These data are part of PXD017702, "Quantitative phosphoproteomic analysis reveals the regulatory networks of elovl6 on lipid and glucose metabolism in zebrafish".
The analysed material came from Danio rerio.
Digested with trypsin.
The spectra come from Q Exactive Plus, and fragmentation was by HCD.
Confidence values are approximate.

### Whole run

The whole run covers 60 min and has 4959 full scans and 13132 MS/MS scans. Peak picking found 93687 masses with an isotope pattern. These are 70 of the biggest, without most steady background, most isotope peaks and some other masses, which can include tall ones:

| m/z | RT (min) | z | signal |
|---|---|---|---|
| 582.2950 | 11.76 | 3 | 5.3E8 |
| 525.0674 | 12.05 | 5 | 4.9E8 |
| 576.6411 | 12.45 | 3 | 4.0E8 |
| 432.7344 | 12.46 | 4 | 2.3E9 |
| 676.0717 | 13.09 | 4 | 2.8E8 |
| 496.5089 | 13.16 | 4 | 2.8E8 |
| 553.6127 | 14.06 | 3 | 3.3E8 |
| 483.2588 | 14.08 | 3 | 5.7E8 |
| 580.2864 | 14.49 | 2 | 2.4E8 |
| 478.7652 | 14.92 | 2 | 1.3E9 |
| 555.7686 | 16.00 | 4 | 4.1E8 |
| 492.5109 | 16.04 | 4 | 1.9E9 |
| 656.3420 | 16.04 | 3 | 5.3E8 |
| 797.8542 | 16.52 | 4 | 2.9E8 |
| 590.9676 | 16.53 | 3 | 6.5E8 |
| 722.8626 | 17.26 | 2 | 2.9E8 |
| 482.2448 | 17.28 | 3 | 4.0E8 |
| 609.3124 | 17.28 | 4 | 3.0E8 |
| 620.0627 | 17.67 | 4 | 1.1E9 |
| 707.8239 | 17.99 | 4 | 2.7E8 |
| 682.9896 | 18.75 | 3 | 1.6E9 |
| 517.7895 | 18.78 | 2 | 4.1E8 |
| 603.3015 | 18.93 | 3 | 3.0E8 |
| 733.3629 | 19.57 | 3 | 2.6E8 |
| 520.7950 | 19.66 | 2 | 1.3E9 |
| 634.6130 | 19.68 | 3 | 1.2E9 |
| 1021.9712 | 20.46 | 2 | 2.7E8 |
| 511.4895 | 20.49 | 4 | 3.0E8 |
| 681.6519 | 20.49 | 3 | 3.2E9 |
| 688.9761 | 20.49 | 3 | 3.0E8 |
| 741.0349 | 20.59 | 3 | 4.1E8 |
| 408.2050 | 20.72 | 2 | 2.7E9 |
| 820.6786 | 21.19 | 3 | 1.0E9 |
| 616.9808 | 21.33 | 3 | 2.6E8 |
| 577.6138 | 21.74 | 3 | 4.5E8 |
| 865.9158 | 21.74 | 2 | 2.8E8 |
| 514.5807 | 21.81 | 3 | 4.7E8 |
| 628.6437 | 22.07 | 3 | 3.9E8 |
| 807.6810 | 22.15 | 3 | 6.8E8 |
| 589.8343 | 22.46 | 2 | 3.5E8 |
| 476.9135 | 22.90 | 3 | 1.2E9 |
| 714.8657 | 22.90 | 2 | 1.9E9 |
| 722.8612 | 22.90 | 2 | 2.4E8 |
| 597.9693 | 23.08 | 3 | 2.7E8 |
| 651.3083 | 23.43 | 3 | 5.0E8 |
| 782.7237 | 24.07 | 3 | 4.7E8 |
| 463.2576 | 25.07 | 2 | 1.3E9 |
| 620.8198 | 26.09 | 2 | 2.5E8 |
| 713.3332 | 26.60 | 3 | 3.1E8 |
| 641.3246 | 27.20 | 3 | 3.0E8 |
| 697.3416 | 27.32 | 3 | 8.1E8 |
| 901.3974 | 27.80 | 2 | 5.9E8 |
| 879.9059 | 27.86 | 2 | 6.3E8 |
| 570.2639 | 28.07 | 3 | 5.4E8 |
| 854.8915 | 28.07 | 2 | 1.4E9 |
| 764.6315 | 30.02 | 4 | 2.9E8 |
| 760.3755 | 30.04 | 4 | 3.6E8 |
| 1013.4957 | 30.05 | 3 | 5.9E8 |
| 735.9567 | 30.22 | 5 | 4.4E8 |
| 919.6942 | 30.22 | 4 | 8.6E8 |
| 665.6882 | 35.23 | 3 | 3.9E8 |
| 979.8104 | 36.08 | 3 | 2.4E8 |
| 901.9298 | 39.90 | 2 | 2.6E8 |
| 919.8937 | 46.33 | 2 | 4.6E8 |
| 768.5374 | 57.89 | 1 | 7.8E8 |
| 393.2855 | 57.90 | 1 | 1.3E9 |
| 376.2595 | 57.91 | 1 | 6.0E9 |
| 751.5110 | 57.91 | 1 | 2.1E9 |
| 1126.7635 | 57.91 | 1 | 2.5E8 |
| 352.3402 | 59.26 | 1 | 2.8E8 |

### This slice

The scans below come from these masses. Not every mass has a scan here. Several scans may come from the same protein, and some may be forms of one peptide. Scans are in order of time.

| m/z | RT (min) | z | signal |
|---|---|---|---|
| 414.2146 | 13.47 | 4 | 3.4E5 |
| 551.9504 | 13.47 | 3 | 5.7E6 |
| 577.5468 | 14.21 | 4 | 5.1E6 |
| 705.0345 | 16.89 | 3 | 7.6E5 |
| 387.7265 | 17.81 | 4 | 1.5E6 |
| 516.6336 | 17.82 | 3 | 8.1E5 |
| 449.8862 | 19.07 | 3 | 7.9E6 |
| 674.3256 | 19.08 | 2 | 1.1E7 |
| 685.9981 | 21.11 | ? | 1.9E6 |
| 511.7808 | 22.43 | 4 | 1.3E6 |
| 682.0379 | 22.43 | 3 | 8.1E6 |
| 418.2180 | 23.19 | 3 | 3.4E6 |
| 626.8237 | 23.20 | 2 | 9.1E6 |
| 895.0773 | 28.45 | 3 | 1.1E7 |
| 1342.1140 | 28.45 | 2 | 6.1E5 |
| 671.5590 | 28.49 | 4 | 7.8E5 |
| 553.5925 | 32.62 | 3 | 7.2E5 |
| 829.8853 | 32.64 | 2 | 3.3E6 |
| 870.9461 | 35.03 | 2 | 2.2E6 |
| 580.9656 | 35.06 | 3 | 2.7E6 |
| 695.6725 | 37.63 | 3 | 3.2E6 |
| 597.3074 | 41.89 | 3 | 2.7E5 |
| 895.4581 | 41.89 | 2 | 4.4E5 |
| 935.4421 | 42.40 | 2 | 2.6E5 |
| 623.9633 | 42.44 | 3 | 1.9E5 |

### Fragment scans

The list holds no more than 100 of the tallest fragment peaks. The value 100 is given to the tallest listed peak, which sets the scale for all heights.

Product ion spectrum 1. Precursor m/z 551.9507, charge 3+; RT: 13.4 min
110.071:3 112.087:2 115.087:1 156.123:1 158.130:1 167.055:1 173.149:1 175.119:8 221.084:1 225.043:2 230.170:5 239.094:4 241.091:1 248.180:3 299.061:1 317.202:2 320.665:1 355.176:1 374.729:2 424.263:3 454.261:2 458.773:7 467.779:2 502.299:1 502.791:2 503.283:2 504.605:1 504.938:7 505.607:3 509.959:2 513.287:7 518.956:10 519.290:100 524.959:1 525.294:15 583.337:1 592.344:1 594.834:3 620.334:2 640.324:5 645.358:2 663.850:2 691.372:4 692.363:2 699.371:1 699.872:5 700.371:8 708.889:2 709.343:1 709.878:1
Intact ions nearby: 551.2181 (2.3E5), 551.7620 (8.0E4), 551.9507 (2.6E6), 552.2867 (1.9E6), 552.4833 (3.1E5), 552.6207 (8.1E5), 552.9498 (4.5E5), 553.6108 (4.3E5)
Assigned peaks: 110.071 imm(H), 112.087 imm(R-NH3), 175.119 y1, 230.170 cleaved tag, 317.202 b1, 320.665 b4(2+), 355.176 b5-H3PO4(2+), 374.729 y4(2+), 424.263 y5(2+), 454.261 b2, 458.773 y6-H3PO4(2+), 519.290 precursor-H3PO4(3+), 525.294 b3, 583.337 b7-H3PO4(2+), 620.334 y9-H3PO4(2+), 640.324 b4, 691.372 b9-H3PO4(2+), 709.343 b5-H3PO4
Peptide matches:
1. (tmt)-SHADS(ph)VK(tmt)SER (prob. 99%)
Protein: Dystonin isoform X11 (dst, A0AC58H3J0)

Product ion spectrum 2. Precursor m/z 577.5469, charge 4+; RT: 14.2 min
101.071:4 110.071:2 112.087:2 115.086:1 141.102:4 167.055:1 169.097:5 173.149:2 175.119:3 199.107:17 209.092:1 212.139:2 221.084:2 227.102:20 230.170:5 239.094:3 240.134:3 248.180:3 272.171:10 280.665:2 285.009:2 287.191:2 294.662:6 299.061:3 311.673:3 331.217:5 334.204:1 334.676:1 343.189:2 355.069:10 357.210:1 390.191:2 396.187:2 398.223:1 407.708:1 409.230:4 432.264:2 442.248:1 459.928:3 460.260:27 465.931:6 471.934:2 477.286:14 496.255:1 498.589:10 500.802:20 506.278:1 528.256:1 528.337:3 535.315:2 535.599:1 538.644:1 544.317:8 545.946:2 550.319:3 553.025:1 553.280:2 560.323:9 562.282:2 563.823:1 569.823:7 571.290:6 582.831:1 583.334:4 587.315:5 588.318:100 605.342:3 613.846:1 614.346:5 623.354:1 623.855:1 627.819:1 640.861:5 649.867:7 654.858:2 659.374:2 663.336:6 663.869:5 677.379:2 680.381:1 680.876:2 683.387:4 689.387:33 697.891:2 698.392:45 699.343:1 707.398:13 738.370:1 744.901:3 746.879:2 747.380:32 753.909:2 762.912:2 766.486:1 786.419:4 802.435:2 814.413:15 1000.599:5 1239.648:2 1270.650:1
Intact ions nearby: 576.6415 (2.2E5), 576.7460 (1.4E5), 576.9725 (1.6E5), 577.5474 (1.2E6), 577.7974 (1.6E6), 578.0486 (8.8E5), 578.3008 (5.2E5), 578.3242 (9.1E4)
Assigned peaks: 101.071 imm(Q), 110.071 imm(H), 112.087 imm(R-NH3), 141.102 int. PA-CO, 169.097 int. PA, 175.119 y1, 199.107 int. PE-CO, 209.092 int. PE-H2O, 227.102 int. PE, 230.170 cleaved tag, 240.134 int. PAA, 272.171 y2, 331.217 b1, 334.204 y6(3+), 409.230 y3, 432.264 a2, 442.248 b2-H2O, 460.260 b2, 498.589 y11(3+), 500.802 y6(2+), 535.315 y7-H3PO4(2+), 560.323 a3, 571.290 b3-NH3, 588.318 b3, 614.346 y9-H3PO4(2+), 627.819 y8(2+), 649.867 y10-H3PO4(2+), 663.336 y9(2+), 698.392 y11-H3PO4(2+), 738.370 y11-H2O(2+), 747.380 y11(2+), 762.912 y12-H3PO4(2+), 766.486 y4, 786.419 a5, 814.413 b5, 1000.599 y6
Peptide matches:
1. (tmt)-TEQPEPAASS(ph)PHK(tmt)HPR (prob. 70%)
2. (tmt)-TEQPEPAAS(ph)SPHK(tmt)HPR (prob. 25%)
Too few site-determining ions to place the modification firmly.
Protein: RNA polymerase II elongation factor ELL2 (LOC565819, F1RAF7)

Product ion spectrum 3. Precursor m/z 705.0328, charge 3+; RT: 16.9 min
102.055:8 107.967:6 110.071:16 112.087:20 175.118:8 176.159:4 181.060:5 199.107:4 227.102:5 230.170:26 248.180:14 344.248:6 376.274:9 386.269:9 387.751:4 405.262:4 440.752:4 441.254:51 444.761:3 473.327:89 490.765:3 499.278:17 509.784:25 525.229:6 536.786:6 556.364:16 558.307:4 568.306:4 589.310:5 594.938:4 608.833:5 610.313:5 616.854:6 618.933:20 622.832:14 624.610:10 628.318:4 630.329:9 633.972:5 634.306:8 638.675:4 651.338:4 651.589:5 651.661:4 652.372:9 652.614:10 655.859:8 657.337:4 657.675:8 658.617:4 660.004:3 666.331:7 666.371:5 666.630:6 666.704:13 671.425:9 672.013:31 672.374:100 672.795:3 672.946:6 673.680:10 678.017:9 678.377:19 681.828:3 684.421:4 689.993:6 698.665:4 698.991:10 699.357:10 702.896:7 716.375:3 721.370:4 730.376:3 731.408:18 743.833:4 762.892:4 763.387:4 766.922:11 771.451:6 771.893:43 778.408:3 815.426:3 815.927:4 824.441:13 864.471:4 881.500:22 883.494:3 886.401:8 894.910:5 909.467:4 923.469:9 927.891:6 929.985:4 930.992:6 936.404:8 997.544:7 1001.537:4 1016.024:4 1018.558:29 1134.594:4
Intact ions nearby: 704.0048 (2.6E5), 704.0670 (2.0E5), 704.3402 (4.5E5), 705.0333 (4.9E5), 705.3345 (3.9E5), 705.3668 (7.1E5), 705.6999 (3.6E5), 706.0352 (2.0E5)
Assigned peaks: 102.055 imm(E), 110.071 imm(H), 112.087 imm(R-NH3), 199.107 int. PE-CO, 227.102 int. PE, 230.170 cleaved tag, 376.274 y1, 386.269 b1, 441.254 b6(2+), 473.327 y2, 499.278 y7-H3PO4(2+), 509.784 b7(2+), 556.364 y3-H3PO4, 558.307 b8(2+), 622.832 b9(2+), 657.337 b10-H2O(2+), 672.374 precursor-H3PO4(3+), 684.421 y4-H3PO4, 699.357 precursor-NH3(3+), 721.370 b11-H2O(2+), 730.376 b11(2+), 771.451 y5-H3PO4, 771.893 b12-H3PO4(2+), 815.426 y13-H3PO4(2+), 815.927 y13-H3PO4(2+)+i, 864.471 b6-NH3, 881.500 b6, 997.544 y7-H3PO4, 1001.537 b7-NH3, 1018.558 b7
Peptide matches:
1. (tmt)-RPVPSDHPESQT(ph)PK(tmt) (prob. 98%)
Protein: RNA polymerase II elongation factor ELL2 (LOC565819, F1RAF7)

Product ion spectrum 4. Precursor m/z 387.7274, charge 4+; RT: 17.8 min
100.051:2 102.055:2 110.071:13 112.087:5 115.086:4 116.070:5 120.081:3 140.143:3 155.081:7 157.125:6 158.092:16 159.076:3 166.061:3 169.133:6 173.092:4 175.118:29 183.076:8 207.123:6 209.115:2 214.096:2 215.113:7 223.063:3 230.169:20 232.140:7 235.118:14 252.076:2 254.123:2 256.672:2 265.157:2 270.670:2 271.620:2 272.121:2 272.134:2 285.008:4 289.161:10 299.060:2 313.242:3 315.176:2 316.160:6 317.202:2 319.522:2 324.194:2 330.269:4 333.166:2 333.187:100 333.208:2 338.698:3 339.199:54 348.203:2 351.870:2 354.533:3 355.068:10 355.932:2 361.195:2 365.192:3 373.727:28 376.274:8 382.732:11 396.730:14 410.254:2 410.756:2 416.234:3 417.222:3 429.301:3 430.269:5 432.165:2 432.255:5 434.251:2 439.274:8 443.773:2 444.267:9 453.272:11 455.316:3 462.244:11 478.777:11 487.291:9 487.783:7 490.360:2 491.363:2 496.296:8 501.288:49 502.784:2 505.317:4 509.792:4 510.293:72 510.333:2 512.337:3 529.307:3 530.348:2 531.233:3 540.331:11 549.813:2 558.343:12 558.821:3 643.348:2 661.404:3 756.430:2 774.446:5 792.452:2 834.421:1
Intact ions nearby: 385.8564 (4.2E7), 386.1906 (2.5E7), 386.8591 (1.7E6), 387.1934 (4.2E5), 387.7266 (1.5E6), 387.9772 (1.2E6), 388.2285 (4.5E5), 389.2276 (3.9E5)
Assigned peaks: 102.055 a1, 110.071 imm(H), 112.087 imm(R-NH3), 158.092 y1-NH3, 159.076 int. TG, 173.092 a2, 175.118 y1, 183.076 b2-H2O, 207.123 int. PH-CO, 215.113 y2-NH3, 230.169 cleaved tag, 232.140 y2, 235.118 int. PH, 265.157 y5(2+), 270.670 b3-H2O(2+), 315.176 y3-H2O, 316.160 y3-NH3, 333.187 y3, 348.203 int. PHI, 365.192 int. HIN, 396.730 b5(2+), 429.301 int. AK(tmt), 432.255 y4, 444.267 b6-H2O(2+), 453.272 b6(2+), 455.316 int. K(tmt)P, 462.244 int. PHIN, 501.288 b7-H2O(2+), 510.293 b7(2+), 529.307 y5, 530.348 a3, 540.331 b3-H2O, 549.813 b8-H2O(2+), 558.343 b3, 558.821 b8(2+), 643.348 y6, 756.430 y7, 774.446 b5-H2O, 792.452 b5
Peptide matches:
1. EAK(tmt)PHINPVTGR (prob. 99%)
Protein: Chaperone Ric-8A (ric8a, Q642H7)

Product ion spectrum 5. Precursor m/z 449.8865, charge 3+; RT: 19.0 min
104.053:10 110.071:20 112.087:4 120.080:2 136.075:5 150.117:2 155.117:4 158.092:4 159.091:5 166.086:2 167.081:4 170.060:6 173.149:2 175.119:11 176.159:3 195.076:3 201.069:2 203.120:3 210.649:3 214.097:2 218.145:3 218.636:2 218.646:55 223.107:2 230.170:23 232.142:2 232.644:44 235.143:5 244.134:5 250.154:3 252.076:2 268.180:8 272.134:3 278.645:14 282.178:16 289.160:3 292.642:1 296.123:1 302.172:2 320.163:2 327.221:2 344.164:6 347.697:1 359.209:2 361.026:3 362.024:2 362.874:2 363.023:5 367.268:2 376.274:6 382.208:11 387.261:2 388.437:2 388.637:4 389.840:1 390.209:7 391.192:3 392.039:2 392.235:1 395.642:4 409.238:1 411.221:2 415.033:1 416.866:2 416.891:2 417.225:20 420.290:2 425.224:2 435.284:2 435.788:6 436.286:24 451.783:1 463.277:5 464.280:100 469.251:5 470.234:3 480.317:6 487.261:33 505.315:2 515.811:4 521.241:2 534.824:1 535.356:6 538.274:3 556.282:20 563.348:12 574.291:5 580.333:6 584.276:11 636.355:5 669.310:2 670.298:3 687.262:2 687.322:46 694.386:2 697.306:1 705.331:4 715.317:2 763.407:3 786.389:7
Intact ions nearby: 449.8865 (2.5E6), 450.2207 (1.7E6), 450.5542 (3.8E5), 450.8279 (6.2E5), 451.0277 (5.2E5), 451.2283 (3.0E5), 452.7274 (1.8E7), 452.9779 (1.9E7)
Assigned peaks: 104.053 imm(M), 110.071 imm(H), 112.087 imm(R-NH3), 158.092 y1-NH3, 175.119 y1, 230.170 cleaved tag, 232.644 b2(2+), 244.134 y4(2+), 272.134 y2-NH3, 278.645 y5-H3PO4(2+), 282.178 b3(2+), 289.160 y2, 327.221 b1, 344.164 y6-H3PO4(2+), 347.697 b4(2+), 382.208 b5-H3PO4(2+), 390.209 y3, 417.225 precursor-H3PO4(3+), 436.286 a2, 464.280 b2, 469.251 y4-H2O, 470.234 y4-NH3, 487.261 y4, 521.241 b7-H2O(2+), 535.356 a3, 538.274 b8-H3PO4(2+), 556.282 y5-H3PO4, 563.348 b3, 687.322 y6-H3PO4, 694.386 b4, 763.407 b5-H3PO4, 786.389 y7-H3PO4
Peptide matches:
1. (tmt)-PHVMS(ph)PTNR (prob. 99%)
Protein: Arginine-glutamic acid dipeptide repeats protein isoform X1 (rerea, A0AC58ILD3)

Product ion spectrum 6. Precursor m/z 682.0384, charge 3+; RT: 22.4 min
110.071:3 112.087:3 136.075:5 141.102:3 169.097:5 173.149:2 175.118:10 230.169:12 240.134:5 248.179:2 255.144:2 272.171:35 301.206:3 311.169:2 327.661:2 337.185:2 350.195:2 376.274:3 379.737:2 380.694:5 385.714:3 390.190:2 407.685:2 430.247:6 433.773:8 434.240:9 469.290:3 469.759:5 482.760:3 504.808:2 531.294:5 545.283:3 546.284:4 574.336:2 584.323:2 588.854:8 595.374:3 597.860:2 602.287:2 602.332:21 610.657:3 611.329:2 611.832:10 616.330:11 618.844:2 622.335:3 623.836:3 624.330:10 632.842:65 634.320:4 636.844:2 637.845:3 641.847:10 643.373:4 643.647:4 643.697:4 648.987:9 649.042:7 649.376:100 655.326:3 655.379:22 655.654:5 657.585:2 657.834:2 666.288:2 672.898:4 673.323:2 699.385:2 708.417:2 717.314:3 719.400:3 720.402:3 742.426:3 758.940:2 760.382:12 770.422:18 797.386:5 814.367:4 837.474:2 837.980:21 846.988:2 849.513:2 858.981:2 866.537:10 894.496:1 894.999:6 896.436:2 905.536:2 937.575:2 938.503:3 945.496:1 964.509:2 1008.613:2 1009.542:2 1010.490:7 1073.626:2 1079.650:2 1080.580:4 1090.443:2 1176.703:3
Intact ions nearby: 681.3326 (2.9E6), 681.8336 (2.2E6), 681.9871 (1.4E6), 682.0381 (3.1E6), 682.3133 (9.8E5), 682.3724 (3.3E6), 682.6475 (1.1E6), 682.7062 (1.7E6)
Assigned peaks: 112.087 imm(R-NH3), 141.102 int. AP-CO, 169.097 int. AP, 175.118 y1, 230.169 cleaved tag, 240.134 int. APA, 255.144 y2-NH3, 272.171 y2, 301.206 b1, 311.169 int. APAA, 337.185 int. APAP, 430.247 b2, 433.773 y6-H3PO4(2+), 469.290 y7-H3PO4(2+), 482.760 y6(2+), 504.808 y8-H3PO4(2+), 531.294 b3, 545.283 y8-NH3(2+), 574.336 a4, 584.323 b4-H2O, 588.854 y10-H3PO4(2+), 602.332 b4, 637.845 y10(2+), 649.376 precursor-H3PO4(3+), 672.898 y12-H3PO4(2+), 699.385 b5, 708.417 y13-H3PO4(2+), 742.426 a6, 758.940 y14-H3PO4(2+), 770.422 b6, 837.980 b14-H3PO4(2+), 866.537 y6-H3PO4, 937.575 y7-H3PO4, 938.503 b8, 964.509 y6, 1008.613 y8-H3PO4, 1009.542 b9, 1079.650 y9-H3PO4, 1080.580 b10, 1176.703 y10-H3PO4
Peptide matches:
1. (tmt)-AETAPAPAAAPAK(tmt)S(ph)PR (prob. 99%)
Protein: Histone H1 (histh1l1, Q568D0)

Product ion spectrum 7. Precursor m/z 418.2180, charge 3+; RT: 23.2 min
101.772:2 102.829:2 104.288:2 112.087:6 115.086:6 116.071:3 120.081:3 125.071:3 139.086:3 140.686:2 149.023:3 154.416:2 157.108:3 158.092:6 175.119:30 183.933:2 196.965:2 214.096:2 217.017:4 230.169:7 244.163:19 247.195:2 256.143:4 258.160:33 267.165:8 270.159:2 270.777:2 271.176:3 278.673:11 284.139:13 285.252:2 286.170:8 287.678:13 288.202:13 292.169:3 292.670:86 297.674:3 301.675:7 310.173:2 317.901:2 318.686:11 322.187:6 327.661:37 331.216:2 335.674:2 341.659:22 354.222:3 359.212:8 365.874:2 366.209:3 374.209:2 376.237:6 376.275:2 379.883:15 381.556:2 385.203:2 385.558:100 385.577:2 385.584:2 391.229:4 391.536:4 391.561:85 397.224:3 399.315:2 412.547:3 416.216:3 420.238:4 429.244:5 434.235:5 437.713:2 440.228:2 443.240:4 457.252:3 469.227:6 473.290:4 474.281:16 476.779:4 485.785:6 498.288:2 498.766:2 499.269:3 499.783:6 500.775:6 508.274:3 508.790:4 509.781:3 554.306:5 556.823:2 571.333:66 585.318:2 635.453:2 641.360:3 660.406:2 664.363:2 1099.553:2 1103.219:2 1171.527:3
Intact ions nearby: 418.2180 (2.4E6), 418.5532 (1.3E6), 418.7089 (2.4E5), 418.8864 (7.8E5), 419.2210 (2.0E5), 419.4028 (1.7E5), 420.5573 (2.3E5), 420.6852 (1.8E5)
Assigned peaks: 112.087 imm(R-NH3), 157.108 y1-H2O, 158.092 y1-NH3, 175.119 y1, 230.169 cleaved tag, 256.143 int. PW-CO, 258.160 b2(2+), 271.176 y2-NH3, 284.139 int. PW, 286.170 y4(2+), 288.202 y2, 292.670 b3-H3PO4(2+), 331.216 a1, 341.659 b3(2+), 359.212 b1, 385.558 precursor-H3PO4(3+), 397.224 int. PWL, 434.235 b5-H3PO4(2+), 457.252 y3-NH3, 474.281 y3, 498.288 b2-NH3, 554.306 y4-NH3, 571.333 y4
Peptide matches:
1. (tmt)-ERS(ph)PWLR (prob. 99%)
Protein: dual-specificity kinase (clk4a, E7F7P1)

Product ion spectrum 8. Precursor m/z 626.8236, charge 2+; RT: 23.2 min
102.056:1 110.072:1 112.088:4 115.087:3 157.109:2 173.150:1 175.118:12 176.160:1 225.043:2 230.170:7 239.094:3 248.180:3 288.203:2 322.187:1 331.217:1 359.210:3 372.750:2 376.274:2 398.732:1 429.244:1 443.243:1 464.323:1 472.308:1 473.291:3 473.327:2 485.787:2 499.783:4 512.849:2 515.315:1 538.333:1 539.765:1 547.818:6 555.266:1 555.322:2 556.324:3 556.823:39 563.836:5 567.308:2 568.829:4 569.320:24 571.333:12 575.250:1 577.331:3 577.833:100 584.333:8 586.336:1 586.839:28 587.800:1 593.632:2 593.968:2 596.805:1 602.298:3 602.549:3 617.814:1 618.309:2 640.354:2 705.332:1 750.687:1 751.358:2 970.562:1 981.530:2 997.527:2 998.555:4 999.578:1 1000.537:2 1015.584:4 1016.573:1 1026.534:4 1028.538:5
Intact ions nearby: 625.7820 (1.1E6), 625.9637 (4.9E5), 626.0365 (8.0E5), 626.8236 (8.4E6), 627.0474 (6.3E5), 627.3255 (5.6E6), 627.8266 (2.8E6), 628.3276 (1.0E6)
The same neutral mass as scan 7, in a different charge state and at about the same time. The peaks in common include scan 7's b1, y1, y2 and y4.
Assigned peaks: 102.056 imm(E), 112.088 imm(R-NH3), 157.109 y1-H2O, 175.118 y1, 230.170 cleaved tag, 288.203 y2, 331.217 a1, 359.210 b1, 398.732 y6-H3PO4(2+), 515.315 b2, 539.765 b6(2+), 571.333 y4, 577.833 precursor-H3PO4(2+), 584.333 b3-H3PO4, 617.814 precursor-H2O(2+), 618.309 precursor-NH3(2+), 640.354 y5-H3PO4
Peptide matches:
1. (tmt)-ERS(ph)PWLR (prob. 98%)
Protein: dual-specificity kinase (clk4a, E7F7P1)

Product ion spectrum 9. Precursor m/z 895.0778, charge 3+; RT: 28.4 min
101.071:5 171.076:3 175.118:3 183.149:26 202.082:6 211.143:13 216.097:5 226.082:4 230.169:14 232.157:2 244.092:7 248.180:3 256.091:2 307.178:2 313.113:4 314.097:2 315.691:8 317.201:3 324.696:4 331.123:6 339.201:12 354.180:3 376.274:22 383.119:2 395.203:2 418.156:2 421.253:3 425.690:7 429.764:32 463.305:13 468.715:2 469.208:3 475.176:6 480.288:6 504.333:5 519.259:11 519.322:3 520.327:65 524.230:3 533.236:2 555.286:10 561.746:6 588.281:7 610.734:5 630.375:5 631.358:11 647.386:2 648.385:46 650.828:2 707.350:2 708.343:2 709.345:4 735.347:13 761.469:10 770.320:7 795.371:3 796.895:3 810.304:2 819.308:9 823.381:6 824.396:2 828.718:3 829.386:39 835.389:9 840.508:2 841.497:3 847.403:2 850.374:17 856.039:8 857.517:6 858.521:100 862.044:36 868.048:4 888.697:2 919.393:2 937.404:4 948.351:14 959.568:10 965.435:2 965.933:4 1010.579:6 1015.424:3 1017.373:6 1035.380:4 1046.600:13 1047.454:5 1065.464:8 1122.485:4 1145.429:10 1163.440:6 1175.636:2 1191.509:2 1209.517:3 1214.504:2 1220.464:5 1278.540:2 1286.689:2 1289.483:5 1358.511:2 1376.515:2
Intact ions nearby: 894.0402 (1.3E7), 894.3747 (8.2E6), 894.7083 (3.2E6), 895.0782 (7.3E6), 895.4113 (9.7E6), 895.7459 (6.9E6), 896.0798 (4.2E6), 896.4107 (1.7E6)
Assigned peaks: 101.071 imm(Q), 183.149 int. PI-CO, 202.082 int. SN, 211.143 int. PI, 216.097 int. SQ, 226.082 int. NE-H2O, 230.169 cleaved tag, 232.157 y2(2+), 244.092 int. NE, 313.113 int. DSQ-H2O, 315.691 y4-H2O(2+), 317.201 b1, 324.696 y4(2+), 331.123 int. DSQ, 339.201 int. PIQ, 376.274 y1, 418.156 int. SSNE, 421.253 y6-NH3(2+), 429.764 y6(2+), 463.305 y2, 480.288 y7(2+), 519.259 b3, 520.327 y3, 588.281 b4-H3PO4, 630.375 y4-H2O, 631.358 y4-NH3, 648.385 y4, 735.347 b5-H3PO4, 761.469 y5, 840.508 y6-H2O, 841.497 y6-NH3, 850.374 b6-H3PO4, 858.521 y6, 937.404 b7-H3PO4, 948.351 b6, 959.568 y7, 1017.373 b7-H2O, 1035.380 b7, 1046.600 y8, 1065.464 b8-H3PO4, 1122.485 b9-H3PO4, 1145.429 b8-H2O, 1163.440 b8, 1175.636 y9, 1209.517 b10-H3PO4, 1220.464 b9, 1289.483 b10-H2O, 1376.515 b11-H2O
Peptide matches:
1. (tmt)-SSDS(ph)FDSQGSSNESTPIQGSK(tmt) (prob. 98%)
Protein: Dystonin isoform X11 (dst, A0AC58H3J0)

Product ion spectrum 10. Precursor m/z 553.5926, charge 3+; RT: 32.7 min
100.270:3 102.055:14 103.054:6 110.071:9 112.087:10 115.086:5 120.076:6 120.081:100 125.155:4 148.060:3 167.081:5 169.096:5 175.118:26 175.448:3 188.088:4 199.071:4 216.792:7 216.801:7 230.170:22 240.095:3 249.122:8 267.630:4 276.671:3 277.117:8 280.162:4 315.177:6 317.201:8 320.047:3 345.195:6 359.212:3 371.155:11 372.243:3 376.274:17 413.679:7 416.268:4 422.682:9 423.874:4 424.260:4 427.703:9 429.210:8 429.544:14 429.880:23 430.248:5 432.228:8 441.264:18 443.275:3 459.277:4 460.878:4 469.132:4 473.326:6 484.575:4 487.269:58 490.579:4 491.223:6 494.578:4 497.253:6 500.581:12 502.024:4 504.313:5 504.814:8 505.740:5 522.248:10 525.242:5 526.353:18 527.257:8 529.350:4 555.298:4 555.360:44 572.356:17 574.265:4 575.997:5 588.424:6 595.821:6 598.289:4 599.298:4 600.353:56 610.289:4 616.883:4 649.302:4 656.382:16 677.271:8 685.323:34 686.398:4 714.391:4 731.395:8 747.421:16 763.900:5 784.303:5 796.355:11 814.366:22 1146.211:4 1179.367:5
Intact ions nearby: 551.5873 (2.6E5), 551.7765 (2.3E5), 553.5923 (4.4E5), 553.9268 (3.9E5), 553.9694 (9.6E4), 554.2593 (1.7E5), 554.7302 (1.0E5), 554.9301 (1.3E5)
Assigned peaks: 102.055 imm(E), 112.087 imm(R-NH3), 120.081 imm(F), 148.060 y1, 230.170 cleaved tag, 315.177 int. SAR, 359.212 b1, 371.155 y4-H3PO4, 430.248 b2, 459.277 a3, 469.132 y4, 487.269 b3, 527.257 y5-H3PO4, 572.356 a4, 595.821 b9(2+), 598.289 y6-H3PO4, 600.353 b4, 685.323 y7-H3PO4, 747.421 b5, 814.366 y8-H3PO4
Peptide matches:
1. (tmt)-EAGIFESARPS(ph)GE (prob. 98%)
Protein: Cytochrome c oxidase subunit 6C (cox6c, Q6ZM23)

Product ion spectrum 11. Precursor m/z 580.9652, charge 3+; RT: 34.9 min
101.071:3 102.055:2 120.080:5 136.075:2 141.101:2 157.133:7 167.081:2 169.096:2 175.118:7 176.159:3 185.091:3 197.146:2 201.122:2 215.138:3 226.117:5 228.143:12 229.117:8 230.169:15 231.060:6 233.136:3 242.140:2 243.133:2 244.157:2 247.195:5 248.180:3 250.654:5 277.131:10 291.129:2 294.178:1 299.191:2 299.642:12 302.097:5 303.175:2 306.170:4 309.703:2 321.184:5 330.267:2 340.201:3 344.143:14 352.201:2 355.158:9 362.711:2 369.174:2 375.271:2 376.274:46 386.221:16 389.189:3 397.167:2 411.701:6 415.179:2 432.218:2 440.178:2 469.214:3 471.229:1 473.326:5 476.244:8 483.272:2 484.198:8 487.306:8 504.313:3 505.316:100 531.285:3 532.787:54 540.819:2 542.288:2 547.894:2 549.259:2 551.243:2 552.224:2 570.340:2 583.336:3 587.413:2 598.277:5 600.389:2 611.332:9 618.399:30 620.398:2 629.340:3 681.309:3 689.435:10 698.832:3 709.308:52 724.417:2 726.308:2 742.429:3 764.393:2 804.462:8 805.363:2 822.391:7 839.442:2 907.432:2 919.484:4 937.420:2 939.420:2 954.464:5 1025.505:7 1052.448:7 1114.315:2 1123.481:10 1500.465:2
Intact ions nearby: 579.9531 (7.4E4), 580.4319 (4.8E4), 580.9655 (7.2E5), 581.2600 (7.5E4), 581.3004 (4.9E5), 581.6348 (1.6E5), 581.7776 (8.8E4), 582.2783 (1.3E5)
Assigned peaks: 101.071 imm(Q), 102.055 imm(E), 167.081 int. SP-H2O, 185.091 int. SP, 201.122 int. LD-CO, 215.138 int. IE-CO, 226.117 int. PQ, 229.117 int. LD, 230.169 cleaved tag, 231.060 int. DD, 243.133 int. IE, 244.157 y2-H2O(2+), 302.097 int. DDA, 309.703 y3(2+), 344.143 int. LDD, 369.174 a1, 376.274 y1, 386.221 b2-H3PO4, 397.167 b1, 415.179 int. LDDA, 483.272 b3-H3PO4, 484.198 b2, 487.306 y2-H2O, 505.316 y2, 600.389 y3-H2O, 611.332 b4-H3PO4, 618.399 y3, 629.340 y9(2+), 681.309 a4, 689.435 y4, 709.308 b4, 724.417 b5-H3PO4, 804.462 y5, 805.363 b5-NH3, 822.391 b5, 839.442 b6-H3PO4, 919.484 y6, 937.420 b6, 954.464 b7-H3PO4, 1025.505 b8-H3PO4, 1052.448 b7, 1123.481 b8
Peptide matches:
1. (tmt)-S(ph)SPQLDDAIEK(tmt) (prob. 85%)
2. (tmt)-SS(ph)PQLDDAIEK(tmt) (prob. 10%)
Too few site-determining ions to place the modification firmly.
Protein: Non-receptor tyrosine-protein kinase TNK1 isoform X1 (tnk1, A0A8M2BJK0)

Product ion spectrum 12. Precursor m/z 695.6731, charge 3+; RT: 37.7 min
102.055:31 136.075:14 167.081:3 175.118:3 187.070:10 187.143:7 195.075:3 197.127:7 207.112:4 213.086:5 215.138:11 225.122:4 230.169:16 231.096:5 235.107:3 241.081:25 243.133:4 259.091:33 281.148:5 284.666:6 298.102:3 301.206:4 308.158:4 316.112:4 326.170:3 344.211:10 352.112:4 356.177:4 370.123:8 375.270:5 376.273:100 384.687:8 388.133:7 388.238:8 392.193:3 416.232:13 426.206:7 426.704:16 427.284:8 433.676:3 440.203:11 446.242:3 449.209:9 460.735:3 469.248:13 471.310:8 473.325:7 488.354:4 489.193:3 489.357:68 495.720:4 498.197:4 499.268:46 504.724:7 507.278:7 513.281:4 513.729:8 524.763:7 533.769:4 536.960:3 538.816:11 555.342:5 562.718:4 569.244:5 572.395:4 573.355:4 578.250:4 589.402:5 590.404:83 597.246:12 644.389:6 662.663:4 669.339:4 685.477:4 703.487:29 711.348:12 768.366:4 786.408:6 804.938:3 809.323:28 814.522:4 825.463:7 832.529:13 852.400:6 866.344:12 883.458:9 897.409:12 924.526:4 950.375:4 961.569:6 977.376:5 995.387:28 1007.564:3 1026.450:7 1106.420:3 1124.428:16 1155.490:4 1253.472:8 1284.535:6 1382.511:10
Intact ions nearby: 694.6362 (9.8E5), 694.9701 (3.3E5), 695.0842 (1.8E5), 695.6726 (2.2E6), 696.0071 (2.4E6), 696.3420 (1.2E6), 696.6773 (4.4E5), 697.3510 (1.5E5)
Assigned peaks: 102.055 imm(E), 187.070 int. GE, 187.143 int. LT-CO, 197.127 int. LT-H2O, 213.086 int. PD, 215.138 int. LT, 225.122 int. EL-H2O, 230.169 cleaved tag, 231.096 int. EE-CO, 241.081 int. EE-H2O, 243.133 int. EL, 259.091 int. EE, 298.102 int. GEE-H2O, 301.206 b1, 316.112 int. GEE, 370.123 int. EEE-H2O, 376.273 y1, 388.133 int. EEE, 388.238 a2, 416.232 b2, 489.357 y2, 499.268 b3-H3PO4, 569.244 a3, 572.395 y3-H2O, 590.404 y3, 597.246 b3, 685.477 y4-H2O, 703.487 y4, 711.348 b5-H3PO4, 768.366 b6-H3PO4, 809.323 b5, 814.522 y5-H2O, 832.529 y5, 866.344 b6, 897.409 b7-H3PO4, 961.569 y6, 977.376 b7-H2O, 995.387 b7, 1026.450 b8-H3PO4, 1106.420 b8-H2O, 1124.428 b8, 1155.490 b9-H3PO4, 1253.472 b9, 1284.535 b10-H3PO4, 1382.511 b10
Peptide matches:
1. (tmt)-ADT(ph)PDGEEEELTLK(tmt) (prob. 99%)
Protein: Presenilin-2 (psen2, Q90ZE4)

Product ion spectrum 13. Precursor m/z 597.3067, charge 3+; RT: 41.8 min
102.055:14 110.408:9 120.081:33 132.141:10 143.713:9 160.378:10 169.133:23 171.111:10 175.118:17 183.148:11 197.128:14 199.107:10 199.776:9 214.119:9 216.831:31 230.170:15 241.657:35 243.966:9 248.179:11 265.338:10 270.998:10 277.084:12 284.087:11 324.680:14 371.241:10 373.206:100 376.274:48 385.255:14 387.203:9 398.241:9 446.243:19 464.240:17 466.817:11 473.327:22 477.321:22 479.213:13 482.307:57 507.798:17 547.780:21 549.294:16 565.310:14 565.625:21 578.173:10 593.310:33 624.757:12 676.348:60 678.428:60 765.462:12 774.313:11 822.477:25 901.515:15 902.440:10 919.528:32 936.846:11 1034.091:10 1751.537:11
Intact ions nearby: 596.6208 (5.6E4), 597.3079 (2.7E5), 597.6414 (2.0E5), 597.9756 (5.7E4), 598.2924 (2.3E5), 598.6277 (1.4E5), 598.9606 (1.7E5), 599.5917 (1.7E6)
Assigned peaks: 102.055 imm(E), 120.081 imm(F), 175.118 y1, 230.170 cleaved tag, 241.657 y4(2+), 385.255 y3, 446.243 b2, 482.307 y4, 565.310 a3, 593.310 b3, 676.348 b4-H3PO4, 678.428 y6, 765.462 y7, 822.477 y8, 901.515 y9-H2O, 919.528 y9
Peptide matches:
1. (tmt)-ESFT(ph)PPGSPVPPLR (prob. 99%)
Protein: Tumor protein D52 isoform X1 (tpd52, A0A8M2B6H9)

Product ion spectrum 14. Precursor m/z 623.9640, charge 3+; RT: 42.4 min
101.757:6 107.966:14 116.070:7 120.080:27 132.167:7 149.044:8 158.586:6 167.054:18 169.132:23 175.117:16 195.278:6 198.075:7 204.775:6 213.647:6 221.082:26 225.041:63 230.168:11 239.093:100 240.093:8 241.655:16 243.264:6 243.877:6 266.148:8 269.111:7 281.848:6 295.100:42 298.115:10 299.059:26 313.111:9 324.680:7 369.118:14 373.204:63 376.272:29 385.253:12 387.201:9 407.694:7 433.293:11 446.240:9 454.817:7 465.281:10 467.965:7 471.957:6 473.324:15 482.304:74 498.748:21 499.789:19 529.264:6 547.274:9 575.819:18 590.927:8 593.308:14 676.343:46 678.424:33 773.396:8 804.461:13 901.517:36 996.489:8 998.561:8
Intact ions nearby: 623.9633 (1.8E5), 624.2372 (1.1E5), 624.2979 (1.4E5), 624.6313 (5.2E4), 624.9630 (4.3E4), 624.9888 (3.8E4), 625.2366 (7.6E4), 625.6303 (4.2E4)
Against scan 13, the neutral mass is about 79.97 Da heavier. Recurring here: scan 13's b2, b3, y1, y3, y4, y4(2+) and y6.
Assigned peaks: 120.080 imm(F), 175.117 y1, 230.168 cleaved tag, 241.655 y4(2+), 385.253 y3, 446.240 b2, 465.281 y4-NH3, 482.304 y4, 499.789 y10-H3PO4(2+), 593.308 b3, 676.343 b4-H3PO4, 678.424 y6, 773.396 b5-H3PO4, 804.461 y8-H3PO4, 901.517 y9-H3PO4, 998.561 y10-H3PO4
Peptide matches:
1. (tmt)-ESFT(ph)PPGS(ph)PVPPLR (prob. 99%)
Protein: Tumor protein D52 isoform X1 (tpd52, A0A8M2B6H9)

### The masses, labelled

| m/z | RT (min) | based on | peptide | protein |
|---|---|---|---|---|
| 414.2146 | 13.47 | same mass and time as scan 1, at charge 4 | (tmt)-SHADS(ph)VK(tmt)SER | dst |
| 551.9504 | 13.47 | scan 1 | (tmt)-SHADS(ph)VK(tmt)SER | dst |
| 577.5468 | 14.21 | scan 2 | (tmt)-TEQPEPAASS(ph)PHK(tmt)HPR (site uncertain) | RNA polymerase II elongation factor ELL2 (F1RAF7) |
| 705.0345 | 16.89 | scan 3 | (tmt)-RPVPSDHPESQT(ph)PK(tmt) | RNA polymerase II elongation factor ELL2 (F1RAF7) |
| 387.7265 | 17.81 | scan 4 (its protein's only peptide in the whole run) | EAK(tmt)PHINPVTGR | ric8a (rests on one peptide) |
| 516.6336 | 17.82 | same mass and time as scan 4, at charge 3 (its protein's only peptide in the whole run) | EAK(tmt)PHINPVTGR | ric8a (rests on one peptide) |
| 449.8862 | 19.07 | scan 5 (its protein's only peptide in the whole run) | (tmt)-PHVMS(ph)PTNR | rerea (rests on one peptide) |
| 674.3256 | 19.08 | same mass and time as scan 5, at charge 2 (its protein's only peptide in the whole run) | (tmt)-PHVMS(ph)PTNR | rerea (rests on one peptide) |
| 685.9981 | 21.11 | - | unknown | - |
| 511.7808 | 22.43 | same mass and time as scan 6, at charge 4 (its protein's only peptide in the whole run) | (tmt)-AETAPAPAAAPAK(tmt)S(ph)PR | histh1l1 (rests on one peptide) |
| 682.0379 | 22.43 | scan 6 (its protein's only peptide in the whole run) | (tmt)-AETAPAPAAAPAK(tmt)S(ph)PR | histh1l1 (rests on one peptide) |
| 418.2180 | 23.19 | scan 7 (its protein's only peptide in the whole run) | (tmt)-ERS(ph)PWLR | clk4a (rests on one peptide) |
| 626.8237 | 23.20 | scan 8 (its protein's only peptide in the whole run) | (tmt)-ERS(ph)PWLR | clk4a (rests on one peptide) |
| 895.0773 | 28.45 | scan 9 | (tmt)-SSDS(ph)FDSQGSSNESTPIQGSK(tmt) | dst |
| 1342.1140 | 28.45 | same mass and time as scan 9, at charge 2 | (tmt)-SSDS(ph)FDSQGSSNESTPIQGSK(tmt) | dst |
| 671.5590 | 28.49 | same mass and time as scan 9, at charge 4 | (tmt)-SSDS(ph)FDSQGSSNESTPIQGSK(tmt) | dst |
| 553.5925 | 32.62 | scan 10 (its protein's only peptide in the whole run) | (tmt)-EAGIFESARPS(ph)GE | cox6c (rests on one peptide) |
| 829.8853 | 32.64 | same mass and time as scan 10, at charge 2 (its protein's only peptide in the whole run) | (tmt)-EAGIFESARPS(ph)GE | cox6c (rests on one peptide) |
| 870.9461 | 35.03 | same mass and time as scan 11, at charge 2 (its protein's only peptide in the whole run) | (tmt)-S(ph)SPQLDDAIEK(tmt) (site uncertain) | tnk1 (rests on one peptide) |
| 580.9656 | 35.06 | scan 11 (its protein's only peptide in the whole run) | (tmt)-S(ph)SPQLDDAIEK(tmt) (site uncertain) | tnk1 (rests on one peptide) |
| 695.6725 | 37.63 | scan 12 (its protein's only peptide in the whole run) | (tmt)-ADT(ph)PDGEEEELTLK(tmt) | psen2 (rests on one peptide) |
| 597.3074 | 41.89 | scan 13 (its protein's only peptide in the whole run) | (tmt)-ESFT(ph)PPGSPVPPLR | tpd52 (rests on one peptide) |
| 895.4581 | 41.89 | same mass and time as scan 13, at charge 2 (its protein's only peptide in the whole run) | (tmt)-ESFT(ph)PPGSPVPPLR | tpd52 (rests on one peptide) |
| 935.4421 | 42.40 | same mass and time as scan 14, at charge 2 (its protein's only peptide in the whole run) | (tmt)-ESFT(ph)PPGS(ph)PVPPLR | tpd52 (rests on one peptide) |
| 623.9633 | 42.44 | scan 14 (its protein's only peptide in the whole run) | (tmt)-ESFT(ph)PPGS(ph)PVPPLR | tpd52 (rests on one peptide) |

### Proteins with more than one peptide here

- Scans 1 and 9: 2 peptides of Dystonin isoform X11 (dst, A0AC58H3J0). These scans cover residues 56-65 and 8000-8020 of its 8138 residues.
- Scans 2 and 3: 2 peptides of RNA polymerase II elongation factor ELL2 (LOC565819, F1RAF7). These scans cover residues 325-338 and 397-412 of its 593 residues.